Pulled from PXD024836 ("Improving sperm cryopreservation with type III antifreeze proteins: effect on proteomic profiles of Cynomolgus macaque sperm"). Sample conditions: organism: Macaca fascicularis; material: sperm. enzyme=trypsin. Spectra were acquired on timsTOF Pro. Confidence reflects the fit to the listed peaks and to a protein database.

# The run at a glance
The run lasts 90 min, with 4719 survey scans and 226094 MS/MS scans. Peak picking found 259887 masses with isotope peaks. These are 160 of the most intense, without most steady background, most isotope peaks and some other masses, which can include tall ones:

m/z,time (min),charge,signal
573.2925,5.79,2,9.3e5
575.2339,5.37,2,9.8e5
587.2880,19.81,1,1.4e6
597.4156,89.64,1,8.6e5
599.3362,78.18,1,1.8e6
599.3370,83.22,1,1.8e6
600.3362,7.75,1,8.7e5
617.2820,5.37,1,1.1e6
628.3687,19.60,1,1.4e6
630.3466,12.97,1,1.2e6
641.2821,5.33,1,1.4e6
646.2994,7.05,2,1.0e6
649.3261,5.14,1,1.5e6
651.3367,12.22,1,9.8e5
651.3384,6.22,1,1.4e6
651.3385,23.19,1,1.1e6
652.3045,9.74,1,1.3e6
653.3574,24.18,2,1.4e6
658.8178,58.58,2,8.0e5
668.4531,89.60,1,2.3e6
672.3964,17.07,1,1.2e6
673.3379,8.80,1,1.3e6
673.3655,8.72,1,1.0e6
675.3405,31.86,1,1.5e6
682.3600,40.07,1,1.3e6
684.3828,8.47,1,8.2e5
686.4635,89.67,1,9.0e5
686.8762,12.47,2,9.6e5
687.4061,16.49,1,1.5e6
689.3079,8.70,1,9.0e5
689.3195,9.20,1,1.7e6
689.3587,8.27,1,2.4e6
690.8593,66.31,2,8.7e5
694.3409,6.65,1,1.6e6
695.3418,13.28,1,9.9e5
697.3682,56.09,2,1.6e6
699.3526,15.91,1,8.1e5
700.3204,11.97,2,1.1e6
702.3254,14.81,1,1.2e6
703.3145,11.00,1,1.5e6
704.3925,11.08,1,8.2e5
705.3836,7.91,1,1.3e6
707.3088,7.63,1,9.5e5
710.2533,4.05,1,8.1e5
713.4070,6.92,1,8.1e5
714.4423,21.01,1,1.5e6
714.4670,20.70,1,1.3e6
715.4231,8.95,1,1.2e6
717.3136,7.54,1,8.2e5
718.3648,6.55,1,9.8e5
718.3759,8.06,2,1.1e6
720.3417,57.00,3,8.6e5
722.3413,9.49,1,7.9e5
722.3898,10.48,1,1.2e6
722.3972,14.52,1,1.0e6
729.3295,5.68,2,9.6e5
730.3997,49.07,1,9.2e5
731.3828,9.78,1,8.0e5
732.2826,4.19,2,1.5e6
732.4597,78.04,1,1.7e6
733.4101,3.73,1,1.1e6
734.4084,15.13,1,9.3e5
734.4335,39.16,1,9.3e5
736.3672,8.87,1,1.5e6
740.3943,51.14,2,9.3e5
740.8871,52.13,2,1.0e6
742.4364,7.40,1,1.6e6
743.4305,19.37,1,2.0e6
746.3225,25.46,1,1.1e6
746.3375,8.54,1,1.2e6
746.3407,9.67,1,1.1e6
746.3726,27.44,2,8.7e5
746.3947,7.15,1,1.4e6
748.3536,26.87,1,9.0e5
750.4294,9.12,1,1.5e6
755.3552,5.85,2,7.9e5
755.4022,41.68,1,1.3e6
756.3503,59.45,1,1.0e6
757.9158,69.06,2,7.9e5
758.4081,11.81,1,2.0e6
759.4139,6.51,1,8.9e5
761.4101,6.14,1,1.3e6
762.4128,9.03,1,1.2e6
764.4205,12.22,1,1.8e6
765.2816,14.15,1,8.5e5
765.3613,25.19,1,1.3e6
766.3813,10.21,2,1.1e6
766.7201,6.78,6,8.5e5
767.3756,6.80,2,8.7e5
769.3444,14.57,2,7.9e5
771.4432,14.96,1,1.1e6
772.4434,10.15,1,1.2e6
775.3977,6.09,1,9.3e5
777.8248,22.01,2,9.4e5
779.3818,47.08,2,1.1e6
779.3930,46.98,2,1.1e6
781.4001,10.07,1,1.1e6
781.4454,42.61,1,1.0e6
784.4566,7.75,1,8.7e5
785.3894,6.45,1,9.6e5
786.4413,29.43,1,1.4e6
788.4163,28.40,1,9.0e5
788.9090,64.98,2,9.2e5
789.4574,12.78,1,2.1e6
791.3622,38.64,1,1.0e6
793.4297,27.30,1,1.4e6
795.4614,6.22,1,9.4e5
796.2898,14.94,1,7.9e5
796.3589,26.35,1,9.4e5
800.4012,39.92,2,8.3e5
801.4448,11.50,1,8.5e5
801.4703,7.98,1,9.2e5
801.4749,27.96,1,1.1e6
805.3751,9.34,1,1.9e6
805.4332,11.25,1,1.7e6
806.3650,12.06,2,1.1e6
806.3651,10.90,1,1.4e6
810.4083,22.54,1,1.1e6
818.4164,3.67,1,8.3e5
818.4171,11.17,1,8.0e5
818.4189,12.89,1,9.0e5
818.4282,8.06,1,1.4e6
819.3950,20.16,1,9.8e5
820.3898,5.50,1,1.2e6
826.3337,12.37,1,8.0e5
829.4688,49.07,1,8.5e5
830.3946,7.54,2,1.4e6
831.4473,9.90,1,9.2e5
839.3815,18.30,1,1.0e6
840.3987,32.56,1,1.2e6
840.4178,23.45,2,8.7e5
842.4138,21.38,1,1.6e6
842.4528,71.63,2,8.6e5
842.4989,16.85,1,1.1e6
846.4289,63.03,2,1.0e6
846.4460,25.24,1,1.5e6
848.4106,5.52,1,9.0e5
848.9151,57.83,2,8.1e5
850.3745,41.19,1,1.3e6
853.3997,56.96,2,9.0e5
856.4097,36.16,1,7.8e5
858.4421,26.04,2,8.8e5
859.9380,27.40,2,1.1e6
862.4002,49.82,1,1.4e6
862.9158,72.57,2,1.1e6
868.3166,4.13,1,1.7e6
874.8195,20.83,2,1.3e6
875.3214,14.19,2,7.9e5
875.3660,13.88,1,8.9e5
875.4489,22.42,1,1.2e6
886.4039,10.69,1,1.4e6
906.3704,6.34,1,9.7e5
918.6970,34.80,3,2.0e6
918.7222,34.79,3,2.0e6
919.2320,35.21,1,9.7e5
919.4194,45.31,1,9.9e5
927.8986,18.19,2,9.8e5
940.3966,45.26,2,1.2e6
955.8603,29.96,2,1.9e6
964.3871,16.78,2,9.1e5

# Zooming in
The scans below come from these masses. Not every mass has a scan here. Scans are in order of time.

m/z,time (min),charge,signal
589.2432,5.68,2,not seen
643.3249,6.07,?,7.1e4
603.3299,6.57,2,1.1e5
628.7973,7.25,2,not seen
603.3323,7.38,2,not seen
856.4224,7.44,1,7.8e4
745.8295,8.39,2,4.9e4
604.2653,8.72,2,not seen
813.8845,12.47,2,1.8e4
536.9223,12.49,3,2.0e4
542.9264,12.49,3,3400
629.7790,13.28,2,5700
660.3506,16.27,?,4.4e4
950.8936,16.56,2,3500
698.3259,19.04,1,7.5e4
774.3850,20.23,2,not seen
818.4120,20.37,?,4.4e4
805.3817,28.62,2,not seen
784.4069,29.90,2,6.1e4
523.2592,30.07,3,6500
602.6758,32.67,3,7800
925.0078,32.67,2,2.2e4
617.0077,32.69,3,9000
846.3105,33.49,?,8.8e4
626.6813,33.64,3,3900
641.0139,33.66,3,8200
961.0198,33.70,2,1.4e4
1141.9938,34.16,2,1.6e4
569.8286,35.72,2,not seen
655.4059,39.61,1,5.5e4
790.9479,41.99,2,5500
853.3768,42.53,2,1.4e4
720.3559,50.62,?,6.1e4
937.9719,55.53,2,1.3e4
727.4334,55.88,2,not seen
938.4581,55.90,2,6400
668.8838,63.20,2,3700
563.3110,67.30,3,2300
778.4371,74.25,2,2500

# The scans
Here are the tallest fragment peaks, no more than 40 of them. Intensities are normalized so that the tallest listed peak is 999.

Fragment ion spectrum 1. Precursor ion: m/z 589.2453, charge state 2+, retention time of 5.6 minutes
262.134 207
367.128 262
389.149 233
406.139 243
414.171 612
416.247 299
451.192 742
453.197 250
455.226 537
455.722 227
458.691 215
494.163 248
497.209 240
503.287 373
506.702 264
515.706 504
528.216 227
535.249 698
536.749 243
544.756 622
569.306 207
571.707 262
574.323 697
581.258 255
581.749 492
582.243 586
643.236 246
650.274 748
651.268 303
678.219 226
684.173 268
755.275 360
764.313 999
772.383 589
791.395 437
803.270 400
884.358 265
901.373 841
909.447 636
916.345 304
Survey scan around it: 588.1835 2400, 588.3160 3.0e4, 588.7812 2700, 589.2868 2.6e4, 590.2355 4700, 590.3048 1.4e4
Assignment: FEHNDC[Carbamidomethyl]LDK
Estimated confidence: 99%
Peak labels:
  262.134 y2
  535.249 y4
  650.274 y5
  764.313 y6
  901.373 y7
  451.192 y7²⁺
  515.706 y8²⁺
  414.171 b3
  528.216 b4
  643.236 b5
  803.270 b6
  916.345 b7
  884.358 y7-NH3
  506.702 y8-H2O²⁺

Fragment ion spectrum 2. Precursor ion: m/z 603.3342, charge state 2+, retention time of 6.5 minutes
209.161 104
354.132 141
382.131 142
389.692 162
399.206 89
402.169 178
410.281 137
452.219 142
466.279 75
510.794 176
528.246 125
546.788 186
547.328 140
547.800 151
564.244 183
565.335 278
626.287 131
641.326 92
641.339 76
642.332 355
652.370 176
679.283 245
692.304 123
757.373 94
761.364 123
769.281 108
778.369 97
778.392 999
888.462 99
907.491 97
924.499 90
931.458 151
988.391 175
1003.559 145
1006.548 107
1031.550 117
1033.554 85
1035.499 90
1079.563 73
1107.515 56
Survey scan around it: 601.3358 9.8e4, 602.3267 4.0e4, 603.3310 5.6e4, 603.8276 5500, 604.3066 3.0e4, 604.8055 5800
Assignment: LSVKHLESHR
Estimated confidence: 99%
Peak labels:
  399.206 y3
  528.246 y4
  641.339 y5
  778.392 y6
  389.692 y6²⁺
  546.788 y9²⁺
  565.335 b5
  1031.550 b9
  761.364 y6-NH3
  888.462 y7-H2O
  410.281 b4-H2O
  547.328 b5-H2O
  1003.559 a9

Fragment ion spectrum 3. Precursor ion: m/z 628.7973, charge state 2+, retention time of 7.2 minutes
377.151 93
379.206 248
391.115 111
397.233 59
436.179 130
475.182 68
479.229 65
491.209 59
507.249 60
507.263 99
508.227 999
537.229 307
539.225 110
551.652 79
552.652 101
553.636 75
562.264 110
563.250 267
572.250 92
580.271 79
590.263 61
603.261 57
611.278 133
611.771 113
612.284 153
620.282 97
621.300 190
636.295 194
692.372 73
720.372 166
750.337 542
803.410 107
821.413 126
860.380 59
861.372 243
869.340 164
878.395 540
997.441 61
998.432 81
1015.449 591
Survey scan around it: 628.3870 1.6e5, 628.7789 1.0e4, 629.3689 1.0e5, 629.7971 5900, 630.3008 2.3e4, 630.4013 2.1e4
Assignment: LQHQNVTC[Carbamidomethyl]EK
Estimated confidence: 99%
Peak labels:
  436.179 y3
  537.229 y4
  636.295 y5
  750.337 y6
  878.395 y7
  1015.449 y8
  508.227 y8²⁺
  572.250 y9²⁺
  379.206 b3
  507.263 b4
  621.300 b5
  720.372 b6
  821.413 b7
  860.380 y7-H2O
  861.372 y7-NH3
  997.441 y8-H2O
  998.432 y8-NH3
  563.250 y9-H2O²⁺
  803.410 b7-H2O
  692.372 a6
  620.282 prec-NH3²⁺
  479.229 internal HQNV

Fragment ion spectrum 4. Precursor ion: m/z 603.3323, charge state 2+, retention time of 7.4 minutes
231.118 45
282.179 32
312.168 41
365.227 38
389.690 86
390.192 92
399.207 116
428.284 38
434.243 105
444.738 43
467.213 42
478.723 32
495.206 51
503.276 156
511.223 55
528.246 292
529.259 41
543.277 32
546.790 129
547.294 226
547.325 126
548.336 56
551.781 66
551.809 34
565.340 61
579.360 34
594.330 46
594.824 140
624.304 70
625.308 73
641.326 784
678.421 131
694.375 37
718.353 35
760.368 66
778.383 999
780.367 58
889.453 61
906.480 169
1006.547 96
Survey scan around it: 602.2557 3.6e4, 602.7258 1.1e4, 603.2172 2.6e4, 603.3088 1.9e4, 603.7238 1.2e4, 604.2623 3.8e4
The same precursor as scan 2. The peaks in common include scan 2's b5, y3, y4, y5, y6, y6²⁺ and y9²⁺.
Assignment: LSVKHLESHR
Estimated confidence: 99%
Peak labels:
  399.207 y3
  528.246 y4
  641.326 y5
  778.383 y6
  389.690 y6²⁺
  906.480 y7
  503.276 y8²⁺
  546.790 y9²⁺
  428.284 b4
  565.340 b5
  678.421 b6
  511.223 y4-NH3
  624.304 y5-NH3
  312.168 y5-H2O²⁺
  760.368 y6-H2O
  889.453 y7-NH3
  444.738 y7-H2O²⁺
  282.179 b3-H2O
  547.325 b5-H2O
  594.330 prec-H2O²⁺
  594.824 prec-NH3²⁺
  365.227 internal VKH

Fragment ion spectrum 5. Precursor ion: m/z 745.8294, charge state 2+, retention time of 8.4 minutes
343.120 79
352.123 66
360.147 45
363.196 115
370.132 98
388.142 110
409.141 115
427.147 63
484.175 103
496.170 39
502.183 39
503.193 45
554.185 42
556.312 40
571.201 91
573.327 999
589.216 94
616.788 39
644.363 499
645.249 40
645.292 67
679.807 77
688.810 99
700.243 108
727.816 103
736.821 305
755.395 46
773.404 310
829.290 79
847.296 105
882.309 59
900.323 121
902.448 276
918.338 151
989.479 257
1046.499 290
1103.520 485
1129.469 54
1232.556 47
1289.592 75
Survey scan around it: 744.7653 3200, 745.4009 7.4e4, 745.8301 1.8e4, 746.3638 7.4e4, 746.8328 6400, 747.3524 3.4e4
Assignment: GGSGEGGSEEAPLSTR
Estimated confidence: 99%
Peak labels:
  363.196 y3
  573.327 y5
  644.363 y6
  773.404 y7
  902.448 y8
  989.479 y9
  1046.499 y10
  1103.520 y11
  1232.556 y12
  616.788 y12²⁺
  1289.592 y13
  645.292 y13²⁺
  688.810 y14²⁺
  388.142 b5
  502.183 b7
  589.216 b8
  847.296 b10
  918.338 b11
  556.312 y5-NH3
  755.395 y7-H2O
  679.807 y14-H2O²⁺
  370.132 b5-H2O
  427.147 b6-H2O
  484.175 b7-H2O
  571.201 b8-H2O
  700.243 b9-H2O
  829.290 b10-H2O
  900.323 b11-H2O
  360.147 a5
  736.821 prec-H2O²⁺

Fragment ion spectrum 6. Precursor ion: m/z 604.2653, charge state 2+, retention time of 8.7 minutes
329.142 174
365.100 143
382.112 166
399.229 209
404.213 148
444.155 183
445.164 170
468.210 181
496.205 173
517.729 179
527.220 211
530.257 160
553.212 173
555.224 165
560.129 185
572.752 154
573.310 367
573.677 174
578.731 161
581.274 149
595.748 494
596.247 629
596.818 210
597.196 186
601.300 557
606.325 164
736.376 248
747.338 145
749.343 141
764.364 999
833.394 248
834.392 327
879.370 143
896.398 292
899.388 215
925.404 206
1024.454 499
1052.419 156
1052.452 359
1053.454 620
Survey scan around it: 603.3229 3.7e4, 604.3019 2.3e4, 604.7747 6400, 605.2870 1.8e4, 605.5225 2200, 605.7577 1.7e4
Assignment: no confident match

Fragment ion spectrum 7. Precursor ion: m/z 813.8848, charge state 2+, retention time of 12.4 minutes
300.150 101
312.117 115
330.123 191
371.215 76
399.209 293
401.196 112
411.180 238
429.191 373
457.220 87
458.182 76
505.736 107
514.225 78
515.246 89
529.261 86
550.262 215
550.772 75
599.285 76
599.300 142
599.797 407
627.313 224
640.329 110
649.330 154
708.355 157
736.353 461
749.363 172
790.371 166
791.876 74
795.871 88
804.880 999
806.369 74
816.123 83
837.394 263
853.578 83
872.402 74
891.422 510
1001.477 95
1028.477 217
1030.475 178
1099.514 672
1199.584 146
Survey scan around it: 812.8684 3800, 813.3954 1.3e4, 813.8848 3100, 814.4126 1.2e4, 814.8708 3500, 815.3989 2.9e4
Assignment: EAEVVAHTYLDSHR
Estimated confidence: 99%
Peak labels:
  399.209 y3
  514.225 y4
  627.313 y5
  790.371 y6
  891.422 y7
  1028.477 y8
  1099.514 y9
  550.262 y9²⁺
  599.797 y10²⁺
  649.330 y11²⁺
  749.363 y13²⁺
  330.123 b3
  429.191 b4
  599.300 b6
  736.353 b7
  837.394 b8
  505.736 y8-H2O²⁺
  640.329 y11-H2O²⁺
  312.117 b3-H2O
  411.180 b4-H2O
  401.196 a4
  708.355 a7
  804.880 prec-H2O²⁺
  300.150 internal AEV

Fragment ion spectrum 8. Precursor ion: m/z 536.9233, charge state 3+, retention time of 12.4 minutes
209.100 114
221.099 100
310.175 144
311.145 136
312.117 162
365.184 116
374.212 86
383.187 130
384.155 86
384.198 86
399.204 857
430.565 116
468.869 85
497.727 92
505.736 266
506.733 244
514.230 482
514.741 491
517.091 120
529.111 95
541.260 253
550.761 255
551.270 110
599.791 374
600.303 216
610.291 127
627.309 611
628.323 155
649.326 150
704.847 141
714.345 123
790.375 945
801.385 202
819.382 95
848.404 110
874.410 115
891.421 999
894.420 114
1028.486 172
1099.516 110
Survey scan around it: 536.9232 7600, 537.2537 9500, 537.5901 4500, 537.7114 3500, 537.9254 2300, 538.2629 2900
Compared with scan 7, this peptide measures about 18.01 Da lighter. The peaks in common include that scan's y4, y5, y6, y7, y8, y9, y10²⁺ and y11²⁺. Moved by the same mass: that scan's b3 to 312.117, b8 to 819.382.
Assignment: EAE[Dehydrated]VVAHTYLDSHR
Estimated confidence: 80%
Not ruled out: E[Dehydrated]AEVVAHTYLDSHR, 5%
The peaks do not settle the modification site.
Peak labels, taking the likeliest candidate:
  399.204 y3
  514.230 y4
  627.309 y5
  790.375 y6
  891.421 y7
  1028.486 y8
  514.741 y8²⁺
  1099.516 y9
  599.791 y10²⁺
  649.326 y11²⁺
  704.847 y12²⁺
  312.117 b3
  819.382 b8
  610.291 y5-NH3
  874.410 y7-NH3
  505.736 y8-H2O²⁺
  541.260 y9-H2O²⁺
  801.385 b8-H2O
  209.100 internal AH
  310.175 internal E[Dehydrated]VV

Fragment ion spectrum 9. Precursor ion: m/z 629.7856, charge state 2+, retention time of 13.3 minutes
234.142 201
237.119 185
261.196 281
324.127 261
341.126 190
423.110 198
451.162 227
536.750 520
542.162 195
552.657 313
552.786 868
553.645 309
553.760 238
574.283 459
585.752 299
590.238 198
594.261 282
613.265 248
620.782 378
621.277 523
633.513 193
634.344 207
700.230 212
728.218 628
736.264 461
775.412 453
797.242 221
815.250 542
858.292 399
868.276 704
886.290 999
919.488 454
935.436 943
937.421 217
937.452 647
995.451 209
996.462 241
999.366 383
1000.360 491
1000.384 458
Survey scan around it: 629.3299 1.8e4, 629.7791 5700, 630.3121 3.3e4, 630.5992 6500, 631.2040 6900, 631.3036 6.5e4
Assignment: ADHC[Carbamidomethyl]EDSAILK
Estimated confidence: 99%
Peak labels:
  775.412 y7
  935.436 y8
  536.750 y9²⁺
  594.261 y10²⁺
  324.127 b3
  728.218 b6
  815.250 b7
  886.290 b8
  999.366 b9
  585.752 y10-NH3²⁺
  797.242 b7-H2O
  868.276 b8-H2O
  700.230 a6
  858.292 a8
  620.782 prec-H2O²⁺
  621.277 prec-NH3²⁺
  542.162 internal DHC[Carbamidomethyl]E

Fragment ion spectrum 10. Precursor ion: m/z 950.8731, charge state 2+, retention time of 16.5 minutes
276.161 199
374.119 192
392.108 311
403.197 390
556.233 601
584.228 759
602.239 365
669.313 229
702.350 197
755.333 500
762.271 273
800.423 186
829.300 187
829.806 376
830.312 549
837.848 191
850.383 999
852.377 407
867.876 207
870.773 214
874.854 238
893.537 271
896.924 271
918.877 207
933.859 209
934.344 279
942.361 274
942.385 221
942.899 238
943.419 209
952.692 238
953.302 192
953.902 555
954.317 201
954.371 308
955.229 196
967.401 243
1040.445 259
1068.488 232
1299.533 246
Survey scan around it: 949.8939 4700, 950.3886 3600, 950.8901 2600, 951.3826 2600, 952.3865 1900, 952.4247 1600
Assignment: EM[Oxidation]DPIC[Carbamidomethyl]ATN[Deamidated]GQTYNNR
Estimated confidence: 30%
Peak labels:
  403.197 y3
  852.377 y7
  967.401 y8
  1068.488 y9
  1299.533 y11
  755.333 y13²⁺
  392.108 b3
  602.239 b5
  762.271 b6
  934.344 b8
  584.228 b5-H2O
  942.385 prec-NH3²⁺

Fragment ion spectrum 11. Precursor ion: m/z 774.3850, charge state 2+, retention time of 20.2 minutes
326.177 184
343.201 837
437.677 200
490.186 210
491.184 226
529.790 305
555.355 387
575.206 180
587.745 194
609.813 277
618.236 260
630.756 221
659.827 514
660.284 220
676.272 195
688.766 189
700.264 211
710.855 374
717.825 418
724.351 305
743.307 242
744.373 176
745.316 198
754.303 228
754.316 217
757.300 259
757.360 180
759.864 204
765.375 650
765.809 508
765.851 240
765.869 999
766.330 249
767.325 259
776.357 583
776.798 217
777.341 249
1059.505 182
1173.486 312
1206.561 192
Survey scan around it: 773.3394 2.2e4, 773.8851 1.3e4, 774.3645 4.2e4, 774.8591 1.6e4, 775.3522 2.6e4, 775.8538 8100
Assignment: QTTC[Carbamidomethyl]GPGPGHLVPAR
Estimated confidence: 30%
Peak labels:
  555.355 y5
  659.827 y13²⁺
  491.184 b4
  326.177 y3-NH3
  765.375 prec-H2O²⁺
  765.869 prec-NH3²⁺

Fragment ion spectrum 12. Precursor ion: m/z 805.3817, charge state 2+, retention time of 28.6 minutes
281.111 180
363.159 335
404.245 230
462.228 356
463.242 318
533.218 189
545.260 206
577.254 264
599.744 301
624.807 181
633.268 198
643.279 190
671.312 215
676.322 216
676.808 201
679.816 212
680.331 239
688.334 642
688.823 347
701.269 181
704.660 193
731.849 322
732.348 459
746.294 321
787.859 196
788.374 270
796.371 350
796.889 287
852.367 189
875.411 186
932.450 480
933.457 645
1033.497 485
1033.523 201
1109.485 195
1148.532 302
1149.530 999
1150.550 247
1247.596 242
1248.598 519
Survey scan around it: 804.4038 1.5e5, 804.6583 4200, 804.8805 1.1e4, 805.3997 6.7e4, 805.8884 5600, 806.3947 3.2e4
Assignment: FSQVDTGNEDLKEK
Estimated confidence: 99%
Peak labels:
  404.245 y3
  932.450 y8
  1033.523 y9
  1148.532 y10
  1247.596 y11
  688.334 y12²⁺
  731.849 y13²⁺
  363.159 b3
  462.228 b4
  577.254 b5
  679.816 y12-NH3²⁺
  796.371 prec-H2O²⁺
  732.348 y13²⁺ M+1

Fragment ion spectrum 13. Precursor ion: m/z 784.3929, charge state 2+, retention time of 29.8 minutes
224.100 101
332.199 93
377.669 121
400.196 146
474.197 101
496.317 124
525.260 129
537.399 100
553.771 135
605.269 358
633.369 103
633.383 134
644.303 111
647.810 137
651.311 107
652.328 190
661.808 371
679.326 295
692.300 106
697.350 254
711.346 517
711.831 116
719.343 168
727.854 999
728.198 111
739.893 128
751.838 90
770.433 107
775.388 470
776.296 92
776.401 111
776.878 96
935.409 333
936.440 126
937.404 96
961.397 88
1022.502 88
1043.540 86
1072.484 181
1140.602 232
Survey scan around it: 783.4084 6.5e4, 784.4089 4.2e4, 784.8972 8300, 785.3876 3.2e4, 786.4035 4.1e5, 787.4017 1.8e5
Assignment: LPGC[Carbamidomethyl]PC[Carbamidomethyl]LHHHIVK
Estimated confidence: 99%
Peak labels:
  496.317 y4
  633.383 y5
  770.433 y6
  1043.540 y8
  1140.602 y9
  679.326 y11²⁺
  727.854 y12²⁺
  935.409 b8
  1072.484 b9
  605.269 b10²⁺
  661.808 b11²⁺
  711.346 b12²⁺
  719.343 y12-NH3²⁺
  775.388 prec-H2O²⁺
  525.260 internal LHHH

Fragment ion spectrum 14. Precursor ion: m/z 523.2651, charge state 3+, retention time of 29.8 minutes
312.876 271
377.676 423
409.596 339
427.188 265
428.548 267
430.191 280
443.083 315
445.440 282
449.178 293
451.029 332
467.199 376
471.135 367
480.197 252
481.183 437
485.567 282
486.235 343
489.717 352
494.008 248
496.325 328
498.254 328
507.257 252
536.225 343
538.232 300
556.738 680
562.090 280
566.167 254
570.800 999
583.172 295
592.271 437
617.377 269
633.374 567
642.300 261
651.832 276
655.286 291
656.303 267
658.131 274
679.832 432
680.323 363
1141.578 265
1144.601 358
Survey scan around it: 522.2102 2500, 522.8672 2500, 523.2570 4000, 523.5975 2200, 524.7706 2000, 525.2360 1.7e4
Assignment: LPGC[Carbamidomethyl]PC[Carbamidomethyl]LHHHIVK
Estimated confidence: 55%
Peak labels:
  496.325 y4
  633.374 y5
  570.800 y9²⁺
  642.300 y10-NH3²⁺

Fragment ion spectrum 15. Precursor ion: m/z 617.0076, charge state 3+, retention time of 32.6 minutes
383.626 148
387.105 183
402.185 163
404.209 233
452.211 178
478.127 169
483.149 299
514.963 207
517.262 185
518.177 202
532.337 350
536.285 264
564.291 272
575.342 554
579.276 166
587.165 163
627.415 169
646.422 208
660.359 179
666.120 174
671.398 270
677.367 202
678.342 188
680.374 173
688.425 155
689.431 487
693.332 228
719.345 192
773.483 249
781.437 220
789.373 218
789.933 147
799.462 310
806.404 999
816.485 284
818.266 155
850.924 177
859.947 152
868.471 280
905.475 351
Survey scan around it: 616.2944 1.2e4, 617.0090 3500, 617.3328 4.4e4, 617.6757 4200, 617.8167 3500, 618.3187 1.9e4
Assignment: LNQAHLEVQQLK[Carbamyl]ASVK
Estimated confidence: 40%
Not ruled out: LNQAHIEVQQLK[Carbamyl]ASVK, 40%
The I/L forms fit the peaks equally well.
Peak labels, taking the likeliest candidate:
  575.342 y5
  688.425 y6
  816.485 y7
  868.471 y15²⁺
  564.291 b5
  677.367 b6
  806.404 b7
  905.475 b8
  517.262 b9²⁺
  671.398 y6-NH3
  799.462 y7-NH3
  859.947 y15-NH3²⁺
  789.373 b7-NH3
  536.285 a5

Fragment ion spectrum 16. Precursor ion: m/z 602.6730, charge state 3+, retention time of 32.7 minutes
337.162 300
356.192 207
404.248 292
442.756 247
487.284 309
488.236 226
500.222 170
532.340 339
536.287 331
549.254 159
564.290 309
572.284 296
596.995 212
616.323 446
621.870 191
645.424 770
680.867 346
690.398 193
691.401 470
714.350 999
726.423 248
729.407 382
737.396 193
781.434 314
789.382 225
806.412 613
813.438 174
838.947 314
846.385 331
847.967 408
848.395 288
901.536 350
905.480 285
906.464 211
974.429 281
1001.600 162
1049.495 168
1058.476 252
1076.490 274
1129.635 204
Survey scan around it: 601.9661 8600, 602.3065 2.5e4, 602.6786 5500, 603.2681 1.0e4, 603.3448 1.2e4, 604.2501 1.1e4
Assignment: LNQAHLEVQQLKASVK
Estimated confidence: 50%
Not ruled out: LNQAHIEVQQLKASVK, 50%
The I/L forms fit the peaks equally well.
Peak labels, taking the likeliest candidate:
  404.248 y4
  532.340 y5
  645.424 y6
  901.536 y8
  1129.635 y10
  621.870 y11²⁺
  690.398 y12²⁺
  356.192 b3
  564.290 b5
  806.412 b7
  905.480 b8
  737.396 b13²⁺
  442.756 y8-NH3²⁺
  781.434 y14-NH3²⁺
  789.382 b7-NH3
  572.284 b10-H2O²⁺
  536.287 a5
  596.995 prec-NH3³⁺
  337.162 internal QAH

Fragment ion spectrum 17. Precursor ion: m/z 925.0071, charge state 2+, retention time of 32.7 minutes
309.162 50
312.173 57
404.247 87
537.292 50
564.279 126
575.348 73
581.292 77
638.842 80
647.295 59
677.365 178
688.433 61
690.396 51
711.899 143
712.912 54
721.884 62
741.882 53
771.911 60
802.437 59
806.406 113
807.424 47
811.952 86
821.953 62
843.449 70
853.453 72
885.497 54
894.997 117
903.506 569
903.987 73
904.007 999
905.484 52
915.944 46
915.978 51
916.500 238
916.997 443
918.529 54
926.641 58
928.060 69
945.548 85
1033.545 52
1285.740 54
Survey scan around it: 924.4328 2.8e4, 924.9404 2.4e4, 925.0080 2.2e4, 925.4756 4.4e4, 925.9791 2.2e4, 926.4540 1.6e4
Assignment: LNQAHLEVQQLK[Carbamyl]ASVK
Estimated confidence: 45%
Not ruled out: LNQAHIEVQQLK[Carbamyl]ASVK, 45%
The I/L forms fit the peaks equally well.
Peak labels, taking the likeliest candidate:
  404.247 y4
  575.348 y5
  688.433 y6
  1285.740 y11
  711.899 y12²⁺
  564.279 b5
  677.365 b6
  806.406 b7
  905.484 b8
  1033.545 b9
  581.292 b10²⁺
  802.437 b14²⁺
  843.449 b15-NH3²⁺
  916.500 prec-NH3²⁺
  916.997 prec-NH3²⁺ M+1

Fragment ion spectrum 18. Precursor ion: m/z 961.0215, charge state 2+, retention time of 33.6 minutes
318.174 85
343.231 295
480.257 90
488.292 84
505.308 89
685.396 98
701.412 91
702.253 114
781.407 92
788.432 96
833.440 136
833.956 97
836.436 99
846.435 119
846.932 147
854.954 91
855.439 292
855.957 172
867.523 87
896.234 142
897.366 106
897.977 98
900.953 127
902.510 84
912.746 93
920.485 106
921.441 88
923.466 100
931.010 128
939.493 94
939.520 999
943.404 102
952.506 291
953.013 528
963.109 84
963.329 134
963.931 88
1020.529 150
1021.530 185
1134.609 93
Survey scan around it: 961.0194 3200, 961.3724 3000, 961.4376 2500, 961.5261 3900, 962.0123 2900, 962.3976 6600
Assignment: LVFGAK[Carbamyl]EITYGNNKPVK
Estimated confidence: 35%
Peak labels:
  343.231 y3
  1020.529 y9
  781.407 y14²⁺
  854.954 y15²⁺
  488.292 b5
  788.432 b7
  846.435 y15-NH3²⁺
  952.506 prec-NH3²⁺
  846.932 y15-NH3²⁺ M+1
  953.013 prec-NH3²⁺ M+1
  1021.530 y9 M+1

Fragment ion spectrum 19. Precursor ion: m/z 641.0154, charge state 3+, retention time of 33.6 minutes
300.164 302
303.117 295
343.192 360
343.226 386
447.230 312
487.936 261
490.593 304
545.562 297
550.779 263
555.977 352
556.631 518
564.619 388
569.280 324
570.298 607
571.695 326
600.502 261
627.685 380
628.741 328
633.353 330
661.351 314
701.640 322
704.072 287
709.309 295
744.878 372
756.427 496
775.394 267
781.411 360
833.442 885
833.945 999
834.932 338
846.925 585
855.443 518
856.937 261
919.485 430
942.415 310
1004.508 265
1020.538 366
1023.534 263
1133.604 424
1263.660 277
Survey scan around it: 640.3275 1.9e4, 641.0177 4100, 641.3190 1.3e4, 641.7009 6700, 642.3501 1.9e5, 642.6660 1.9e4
Assignment: LVFGAK[Carbamyl]EITYGNNKPVK
Estimated confidence: 25%
Not ruled out: [Carbamyl]-LVFGAKEITYGNNKPVK, 10%
The peaks do not settle the modification site.
Peak labels, taking the likeliest candidate:
  756.427 y7
  919.485 y8
  1020.538 y9
  781.411 y14²⁺

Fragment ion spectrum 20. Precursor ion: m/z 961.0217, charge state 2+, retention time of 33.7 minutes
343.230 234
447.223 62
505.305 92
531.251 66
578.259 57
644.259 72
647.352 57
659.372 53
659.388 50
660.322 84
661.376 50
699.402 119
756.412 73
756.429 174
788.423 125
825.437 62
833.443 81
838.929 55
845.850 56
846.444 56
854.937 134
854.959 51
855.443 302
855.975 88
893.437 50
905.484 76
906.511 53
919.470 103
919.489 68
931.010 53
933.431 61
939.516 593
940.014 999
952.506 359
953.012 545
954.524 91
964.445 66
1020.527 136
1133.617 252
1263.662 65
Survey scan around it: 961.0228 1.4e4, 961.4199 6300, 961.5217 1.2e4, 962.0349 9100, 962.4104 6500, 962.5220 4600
Assignment: LVFGAK[Carbamyl]EITYGNNKPVK
Estimated confidence: 35%
Peak labels:
  343.230 y3
  699.402 y6
  756.429 y7
  919.489 y8
  1020.527 y9
  1133.617 y10
  854.937 y15²⁺
  659.388 b6
  788.423 b7
  846.444 y15-NH3²⁺
  660.322 b12-NH3²⁺
  952.506 prec-NH3²⁺
  953.012 prec-NH3²⁺ M+1

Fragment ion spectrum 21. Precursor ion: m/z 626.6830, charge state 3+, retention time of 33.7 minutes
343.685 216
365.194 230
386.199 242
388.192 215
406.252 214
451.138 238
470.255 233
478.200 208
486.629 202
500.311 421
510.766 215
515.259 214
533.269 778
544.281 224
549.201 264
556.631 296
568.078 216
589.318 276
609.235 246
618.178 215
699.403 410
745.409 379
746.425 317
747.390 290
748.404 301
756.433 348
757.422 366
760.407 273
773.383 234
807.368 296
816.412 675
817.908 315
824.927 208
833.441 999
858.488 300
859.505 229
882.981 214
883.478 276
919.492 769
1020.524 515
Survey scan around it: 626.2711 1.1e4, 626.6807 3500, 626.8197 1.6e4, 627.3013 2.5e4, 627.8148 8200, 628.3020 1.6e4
Assignment: LVFGAKEITYGNNKPVK
Estimated confidence: 90%
Peak labels:
  699.403 y6
  756.433 y7
  919.492 y8
  1020.524 y9
  510.766 y9²⁺
  833.441 y15²⁺
  882.981 y16²⁺
  745.409 b7
  858.488 b8
  824.927 y15-NH3²⁺
  386.199 internal GAKE
  883.478 y16²⁺ M+1

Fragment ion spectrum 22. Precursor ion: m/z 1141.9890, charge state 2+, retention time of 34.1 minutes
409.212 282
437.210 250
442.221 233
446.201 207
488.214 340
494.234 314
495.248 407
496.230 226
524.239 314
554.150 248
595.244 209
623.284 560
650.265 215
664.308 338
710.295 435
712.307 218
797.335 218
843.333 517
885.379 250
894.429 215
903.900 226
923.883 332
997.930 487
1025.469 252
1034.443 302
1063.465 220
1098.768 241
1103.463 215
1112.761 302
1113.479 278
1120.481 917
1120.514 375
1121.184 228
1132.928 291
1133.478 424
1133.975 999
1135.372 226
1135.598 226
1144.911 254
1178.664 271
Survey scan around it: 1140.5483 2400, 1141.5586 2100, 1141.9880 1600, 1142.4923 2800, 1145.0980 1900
Assignment: FAAFGESSSSGTEMNNK[Carbamyl]NFSK
Estimated confidence: 30%
Peak labels:
  495.248 y4
  894.429 y7
  1025.469 y8
  923.883 y17²⁺
  437.210 b4
  494.234 b5
  797.335 b8
  1133.478 prec-NH3²⁺
  1133.975 prec-NH3²⁺ M+1

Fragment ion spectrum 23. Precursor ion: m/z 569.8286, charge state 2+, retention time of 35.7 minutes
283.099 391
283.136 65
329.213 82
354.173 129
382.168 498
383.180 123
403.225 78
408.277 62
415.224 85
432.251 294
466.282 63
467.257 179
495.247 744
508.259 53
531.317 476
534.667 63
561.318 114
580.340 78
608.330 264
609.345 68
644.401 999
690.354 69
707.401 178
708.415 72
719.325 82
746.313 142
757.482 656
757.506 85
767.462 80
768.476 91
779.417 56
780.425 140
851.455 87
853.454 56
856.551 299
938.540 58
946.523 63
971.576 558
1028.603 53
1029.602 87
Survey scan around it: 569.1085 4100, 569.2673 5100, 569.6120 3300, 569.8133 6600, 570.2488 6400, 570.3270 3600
Assignment: unknown

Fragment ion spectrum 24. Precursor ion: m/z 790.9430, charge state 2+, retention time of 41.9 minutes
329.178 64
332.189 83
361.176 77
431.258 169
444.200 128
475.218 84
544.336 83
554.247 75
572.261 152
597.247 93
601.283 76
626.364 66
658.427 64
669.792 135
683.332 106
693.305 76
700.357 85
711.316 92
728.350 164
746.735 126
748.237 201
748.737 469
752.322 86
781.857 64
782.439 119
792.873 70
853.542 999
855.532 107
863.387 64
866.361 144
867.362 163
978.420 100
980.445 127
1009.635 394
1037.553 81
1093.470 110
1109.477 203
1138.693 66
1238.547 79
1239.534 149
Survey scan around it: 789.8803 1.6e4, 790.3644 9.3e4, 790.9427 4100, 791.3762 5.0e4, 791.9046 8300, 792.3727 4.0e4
Assignment: ISENQGVPVLIVANK
Estimated confidence: 90%
Peak labels:
  332.189 y3
  431.258 y4
  544.336 y5
  853.542 y8
  1009.635 y10
  626.364 y12²⁺
  444.200 b4
  572.261 b5
  728.350 b7
  1037.553 b10
  554.247 b5-H2O
  711.316 b7-NH3
  700.357 a7
  782.439 prec-NH3²⁺

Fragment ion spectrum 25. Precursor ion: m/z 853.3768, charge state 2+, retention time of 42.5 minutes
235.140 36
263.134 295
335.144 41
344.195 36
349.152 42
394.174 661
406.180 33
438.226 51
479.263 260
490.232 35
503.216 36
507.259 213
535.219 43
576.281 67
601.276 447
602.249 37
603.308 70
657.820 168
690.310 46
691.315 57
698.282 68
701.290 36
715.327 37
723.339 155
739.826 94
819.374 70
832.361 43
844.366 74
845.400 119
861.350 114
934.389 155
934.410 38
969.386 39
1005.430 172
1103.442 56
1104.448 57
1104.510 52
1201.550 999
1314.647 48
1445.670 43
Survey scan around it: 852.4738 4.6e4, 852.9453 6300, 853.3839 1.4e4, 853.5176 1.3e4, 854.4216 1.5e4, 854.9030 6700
Assignment: EVLNFNQYYEAC[Carbamidomethyl]R
Estimated confidence: 90%
Peak labels:
  335.144 y2
  406.180 y3
  535.219 y4
  698.282 y5
  861.350 y6
  1103.442 y8
  603.308 b5
  845.400 b7
  438.226 b4-H2O
  844.366 prec-H2O²⁺
  1104.448 y8 M+1

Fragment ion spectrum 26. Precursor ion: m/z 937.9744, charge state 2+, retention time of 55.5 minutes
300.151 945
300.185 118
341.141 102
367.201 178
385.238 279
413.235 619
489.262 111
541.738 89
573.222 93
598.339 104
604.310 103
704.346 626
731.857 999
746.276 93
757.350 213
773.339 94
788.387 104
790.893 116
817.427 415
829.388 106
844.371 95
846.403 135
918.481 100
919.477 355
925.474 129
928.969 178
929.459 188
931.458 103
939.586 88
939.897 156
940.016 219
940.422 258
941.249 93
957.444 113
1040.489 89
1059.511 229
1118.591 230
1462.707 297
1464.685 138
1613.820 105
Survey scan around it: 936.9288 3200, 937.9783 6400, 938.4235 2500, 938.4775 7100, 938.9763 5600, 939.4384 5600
Assignment: ALDLPSC[Carbamidomethyl]SLTLTNNLDK
Estimated confidence: 99%
Peak labels:
  489.262 y4
  704.346 y6
  817.427 y7
  918.481 y8
  1118.591 y10
  1462.707 y13
  731.857 y13²⁺
  788.387 y14²⁺
  300.151 b3
  413.235 b4
  757.350 b7
  844.371 b8
  957.444 b9
  1613.820 b15
  1040.489 b10-H2O
  385.238 a4
  928.969 prec-H2O²⁺
  929.459 prec-NH3²⁺

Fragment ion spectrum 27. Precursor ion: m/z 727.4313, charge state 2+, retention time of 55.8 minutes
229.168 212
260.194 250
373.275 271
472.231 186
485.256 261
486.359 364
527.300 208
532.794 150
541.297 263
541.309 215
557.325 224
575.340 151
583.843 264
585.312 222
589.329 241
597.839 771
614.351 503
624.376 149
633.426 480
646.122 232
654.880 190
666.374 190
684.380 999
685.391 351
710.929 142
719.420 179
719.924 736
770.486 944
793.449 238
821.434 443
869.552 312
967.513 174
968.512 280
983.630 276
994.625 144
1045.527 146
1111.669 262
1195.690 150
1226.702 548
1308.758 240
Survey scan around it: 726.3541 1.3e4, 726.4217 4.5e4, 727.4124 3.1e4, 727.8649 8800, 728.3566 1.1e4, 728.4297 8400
Assignment: KVDELVHFLLLK
Estimated confidence: 99%
Peak labels:
  260.194 y2
  373.275 y3
  486.359 y4
  633.426 y5
  770.486 y6
  869.552 y7
  1111.669 y9
  1226.702 y10
  472.231 b4
  585.312 b5
  684.380 b6
  821.434 b7
  968.512 b8
  541.309 b9²⁺
  597.839 b10²⁺
  1308.758 y11-NH3
  654.880 y11-NH3²⁺
  666.374 b6-H2O
  532.794 b9-NH3²⁺
  589.329 b10-NH3²⁺
  557.325 a5
  793.449 a7

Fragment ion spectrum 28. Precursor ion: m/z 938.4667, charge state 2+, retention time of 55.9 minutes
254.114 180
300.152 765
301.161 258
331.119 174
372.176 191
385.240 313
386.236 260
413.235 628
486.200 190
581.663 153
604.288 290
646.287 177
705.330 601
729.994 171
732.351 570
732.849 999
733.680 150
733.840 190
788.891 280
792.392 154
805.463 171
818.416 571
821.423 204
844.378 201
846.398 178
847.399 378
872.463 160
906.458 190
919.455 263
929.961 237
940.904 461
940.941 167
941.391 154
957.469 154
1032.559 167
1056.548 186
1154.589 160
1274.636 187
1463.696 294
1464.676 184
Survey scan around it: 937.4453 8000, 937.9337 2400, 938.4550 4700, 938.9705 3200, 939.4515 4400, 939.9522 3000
Compared with scan 26, this peptide measures about 0.98 Da heavier. The peaks in common include that scan's b3, b4 and b8. Shifted by that mass, divided by the ion's charge: that scan's y6 to 705.330, y7 to 818.416, y8 to 919.455, y13 to 1463.696, y13²⁺ to 732.351.
Assignment: ALDLPSC[Carbamidomethyl]SLTLTN[Deamidated]NLDK
Estimated confidence: 50%
Not ruled out: ALDLPSC[Carbamidomethyl]SLTLTNN[Deamidated]LDK, 45%
The peaks do not settle the modification site.
Peak labels, taking the likeliest candidate:
  604.288 y5
  705.330 y6
  818.416 y7
  919.455 y8
  1032.559 y9
  1463.696 y13
  732.351 y13²⁺
  788.891 y14²⁺
  846.398 y15²⁺
  300.152 b3
  413.235 b4
  844.378 b8
  957.469 b9
  385.240 a4
  929.961 prec-NH3²⁺
  331.119 internal TN[Deamidated]N
  732.849 y13²⁺ M+1

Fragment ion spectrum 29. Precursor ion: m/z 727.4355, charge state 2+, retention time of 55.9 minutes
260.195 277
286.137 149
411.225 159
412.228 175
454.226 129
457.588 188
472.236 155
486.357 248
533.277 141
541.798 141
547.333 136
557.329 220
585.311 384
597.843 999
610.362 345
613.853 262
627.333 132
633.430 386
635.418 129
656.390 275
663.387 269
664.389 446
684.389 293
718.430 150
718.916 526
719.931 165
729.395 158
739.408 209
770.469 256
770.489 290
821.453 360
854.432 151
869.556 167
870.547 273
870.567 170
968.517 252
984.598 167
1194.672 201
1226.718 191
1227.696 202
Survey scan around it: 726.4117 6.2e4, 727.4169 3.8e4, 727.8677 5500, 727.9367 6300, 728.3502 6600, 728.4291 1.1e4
The same precursor as scan 27 and at about the same time. Shared peaks include scan 27's b8, b10²⁺, y2, y4, y5, y6, y7 and y10.
Assignment: KVDELVHFLLLK
Estimated confidence: 99%
Peak labels:
  260.195 y2
  486.357 y4
  633.430 y5
  770.489 y6
  869.556 y7
  1226.718 y10
  613.853 y10²⁺
  663.387 y11²⁺
  472.236 b4
  585.311 b5
  684.389 b6
  821.453 b7
  411.225 b7²⁺
  968.517 b8
  1194.672 b10
  597.843 b10²⁺
  547.333 y9-H2O²⁺
  454.226 b4-H2O
  557.329 a5
  656.390 a6
  718.430 prec-H2O²⁺
  718.916 prec-NH3²⁺
  870.567 y7 M+1

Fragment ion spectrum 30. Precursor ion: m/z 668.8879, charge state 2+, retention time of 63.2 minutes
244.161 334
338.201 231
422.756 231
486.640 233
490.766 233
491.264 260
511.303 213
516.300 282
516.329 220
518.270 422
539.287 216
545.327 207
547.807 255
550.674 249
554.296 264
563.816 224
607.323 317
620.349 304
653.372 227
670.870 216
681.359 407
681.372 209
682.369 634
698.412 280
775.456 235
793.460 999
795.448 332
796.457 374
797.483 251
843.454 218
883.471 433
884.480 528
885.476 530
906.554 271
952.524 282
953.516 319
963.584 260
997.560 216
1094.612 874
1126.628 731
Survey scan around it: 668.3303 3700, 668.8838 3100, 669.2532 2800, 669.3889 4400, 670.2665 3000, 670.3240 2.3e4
Assignment: PLYGLHLWLPK
Estimated confidence: 99%
Peak labels:
  244.161 y2
  793.460 y6
  906.554 y7
  963.584 y8
  1126.628 y9
  563.816 y9²⁺
  620.349 y10²⁺
  681.372 b6
  490.766 b8²⁺
  653.372 a6
  491.264 b8²⁺ M+1

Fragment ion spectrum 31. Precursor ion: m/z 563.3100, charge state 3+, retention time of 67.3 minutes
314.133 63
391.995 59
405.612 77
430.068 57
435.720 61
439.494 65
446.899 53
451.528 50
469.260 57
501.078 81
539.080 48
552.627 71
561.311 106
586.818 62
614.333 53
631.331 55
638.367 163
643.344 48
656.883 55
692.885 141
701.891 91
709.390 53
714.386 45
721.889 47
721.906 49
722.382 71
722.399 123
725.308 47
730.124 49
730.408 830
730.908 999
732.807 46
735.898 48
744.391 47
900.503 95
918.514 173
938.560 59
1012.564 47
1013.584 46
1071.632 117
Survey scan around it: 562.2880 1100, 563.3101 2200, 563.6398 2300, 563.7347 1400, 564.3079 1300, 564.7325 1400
Assignment: DIGQSLRPLFLC[Carbamidomethyl]LR
Estimated confidence: 90%
Peak labels:
  561.311 y4
  918.514 y7
  701.891 y11²⁺
  730.408 y12²⁺
  692.885 y11-H2O²⁺
  721.906 y12-NH3²⁺
  631.331 internal PLFLC[Carbamidomethyl]
  730.908 y12²⁺ M+1

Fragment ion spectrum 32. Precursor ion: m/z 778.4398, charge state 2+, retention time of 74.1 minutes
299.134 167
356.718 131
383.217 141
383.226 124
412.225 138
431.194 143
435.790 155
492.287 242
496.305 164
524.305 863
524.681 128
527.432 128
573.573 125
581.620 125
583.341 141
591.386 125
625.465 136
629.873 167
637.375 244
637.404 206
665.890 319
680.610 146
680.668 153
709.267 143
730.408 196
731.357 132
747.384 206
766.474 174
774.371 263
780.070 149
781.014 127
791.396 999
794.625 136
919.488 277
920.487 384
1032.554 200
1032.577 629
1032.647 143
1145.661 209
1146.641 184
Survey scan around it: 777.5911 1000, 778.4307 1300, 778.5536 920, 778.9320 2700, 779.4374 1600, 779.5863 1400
Assignment: PEAIIIKPSDIFGR
Estimated confidence: 90%
Peak labels:
  492.287 y4
  791.396 y7
  919.488 y8
  1032.577 y9
  1145.661 y10
  629.873 y11²⁺
  524.305 b5
  637.375 b6
  774.371 y7-NH3

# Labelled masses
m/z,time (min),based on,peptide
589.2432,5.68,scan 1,FEHNDC[Carbamidomethyl]LDK
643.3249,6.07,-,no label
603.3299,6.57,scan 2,LSVKHLESHR
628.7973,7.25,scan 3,LQHQNVTC[Carbamidomethyl]EK
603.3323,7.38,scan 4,LSVKHLESHR
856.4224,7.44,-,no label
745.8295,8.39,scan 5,GGSGEGGSEEAPLSTR
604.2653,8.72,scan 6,no label
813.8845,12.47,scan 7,EAEVVAHTYLDSHR
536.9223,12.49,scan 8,EAE[Dehydrated]VVAHTYLDSHR (site uncertain)
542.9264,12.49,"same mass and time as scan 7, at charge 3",EAEVVAHTYLDSHR
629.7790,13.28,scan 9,ADHC[Carbamidomethyl]EDSAILK
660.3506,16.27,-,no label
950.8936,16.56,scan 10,EM[Oxidation]DPIC[Carbamidomethyl]ATN[Deamidated]GQTYNNR (only a guess)
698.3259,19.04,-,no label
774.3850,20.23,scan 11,QTTC[Carbamidomethyl]GPGPGHLVPAR (only a guess)
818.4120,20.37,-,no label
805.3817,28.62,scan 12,FSQVDTGNEDLKEK
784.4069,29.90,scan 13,LPGC[Carbamidomethyl]PC[Carbamidomethyl]LHHHIVK
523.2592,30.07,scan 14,LPGC[Carbamidomethyl]PC[Carbamidomethyl]LHHHIVK (uncertain)
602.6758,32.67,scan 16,LNQAHLEVQQLKASVK (I or L uncertain)
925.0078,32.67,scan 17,LNQAHLEVQQLK[Carbamyl]ASVK (I or L uncertain)
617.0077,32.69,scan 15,LNQAHLEVQQLK[Carbamyl]ASVK (I or L uncertain)
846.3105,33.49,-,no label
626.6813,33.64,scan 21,LVFGAKEITYGNNKPVK
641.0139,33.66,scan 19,LVFGAK[Carbamyl]EITYGNNKPVK (only a guess)
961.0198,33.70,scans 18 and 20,LVFGAK[Carbamyl]EITYGNNKPVK (only a guess)
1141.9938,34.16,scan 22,FAAFGESSSSGTEMNNK[Carbamyl]NFSK (only a guess)
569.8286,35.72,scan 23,no label
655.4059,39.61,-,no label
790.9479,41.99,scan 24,ISENQGVPVLIVANK
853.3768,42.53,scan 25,EVLNFNQYYEAC[Carbamidomethyl]R
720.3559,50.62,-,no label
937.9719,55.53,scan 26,ALDLPSC[Carbamidomethyl]SLTLTNNLDK
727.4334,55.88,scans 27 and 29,KVDELVHFLLLK
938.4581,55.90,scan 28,ALDLPSC[Carbamidomethyl]SLTLTN[Deamidated]NLDK (site uncertain)
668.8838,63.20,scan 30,PLYGLHLWLPK
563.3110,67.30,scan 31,DIGQSLRPLFLC[Carbamidomethyl]LR
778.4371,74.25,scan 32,PEAIIIKPSDIFGR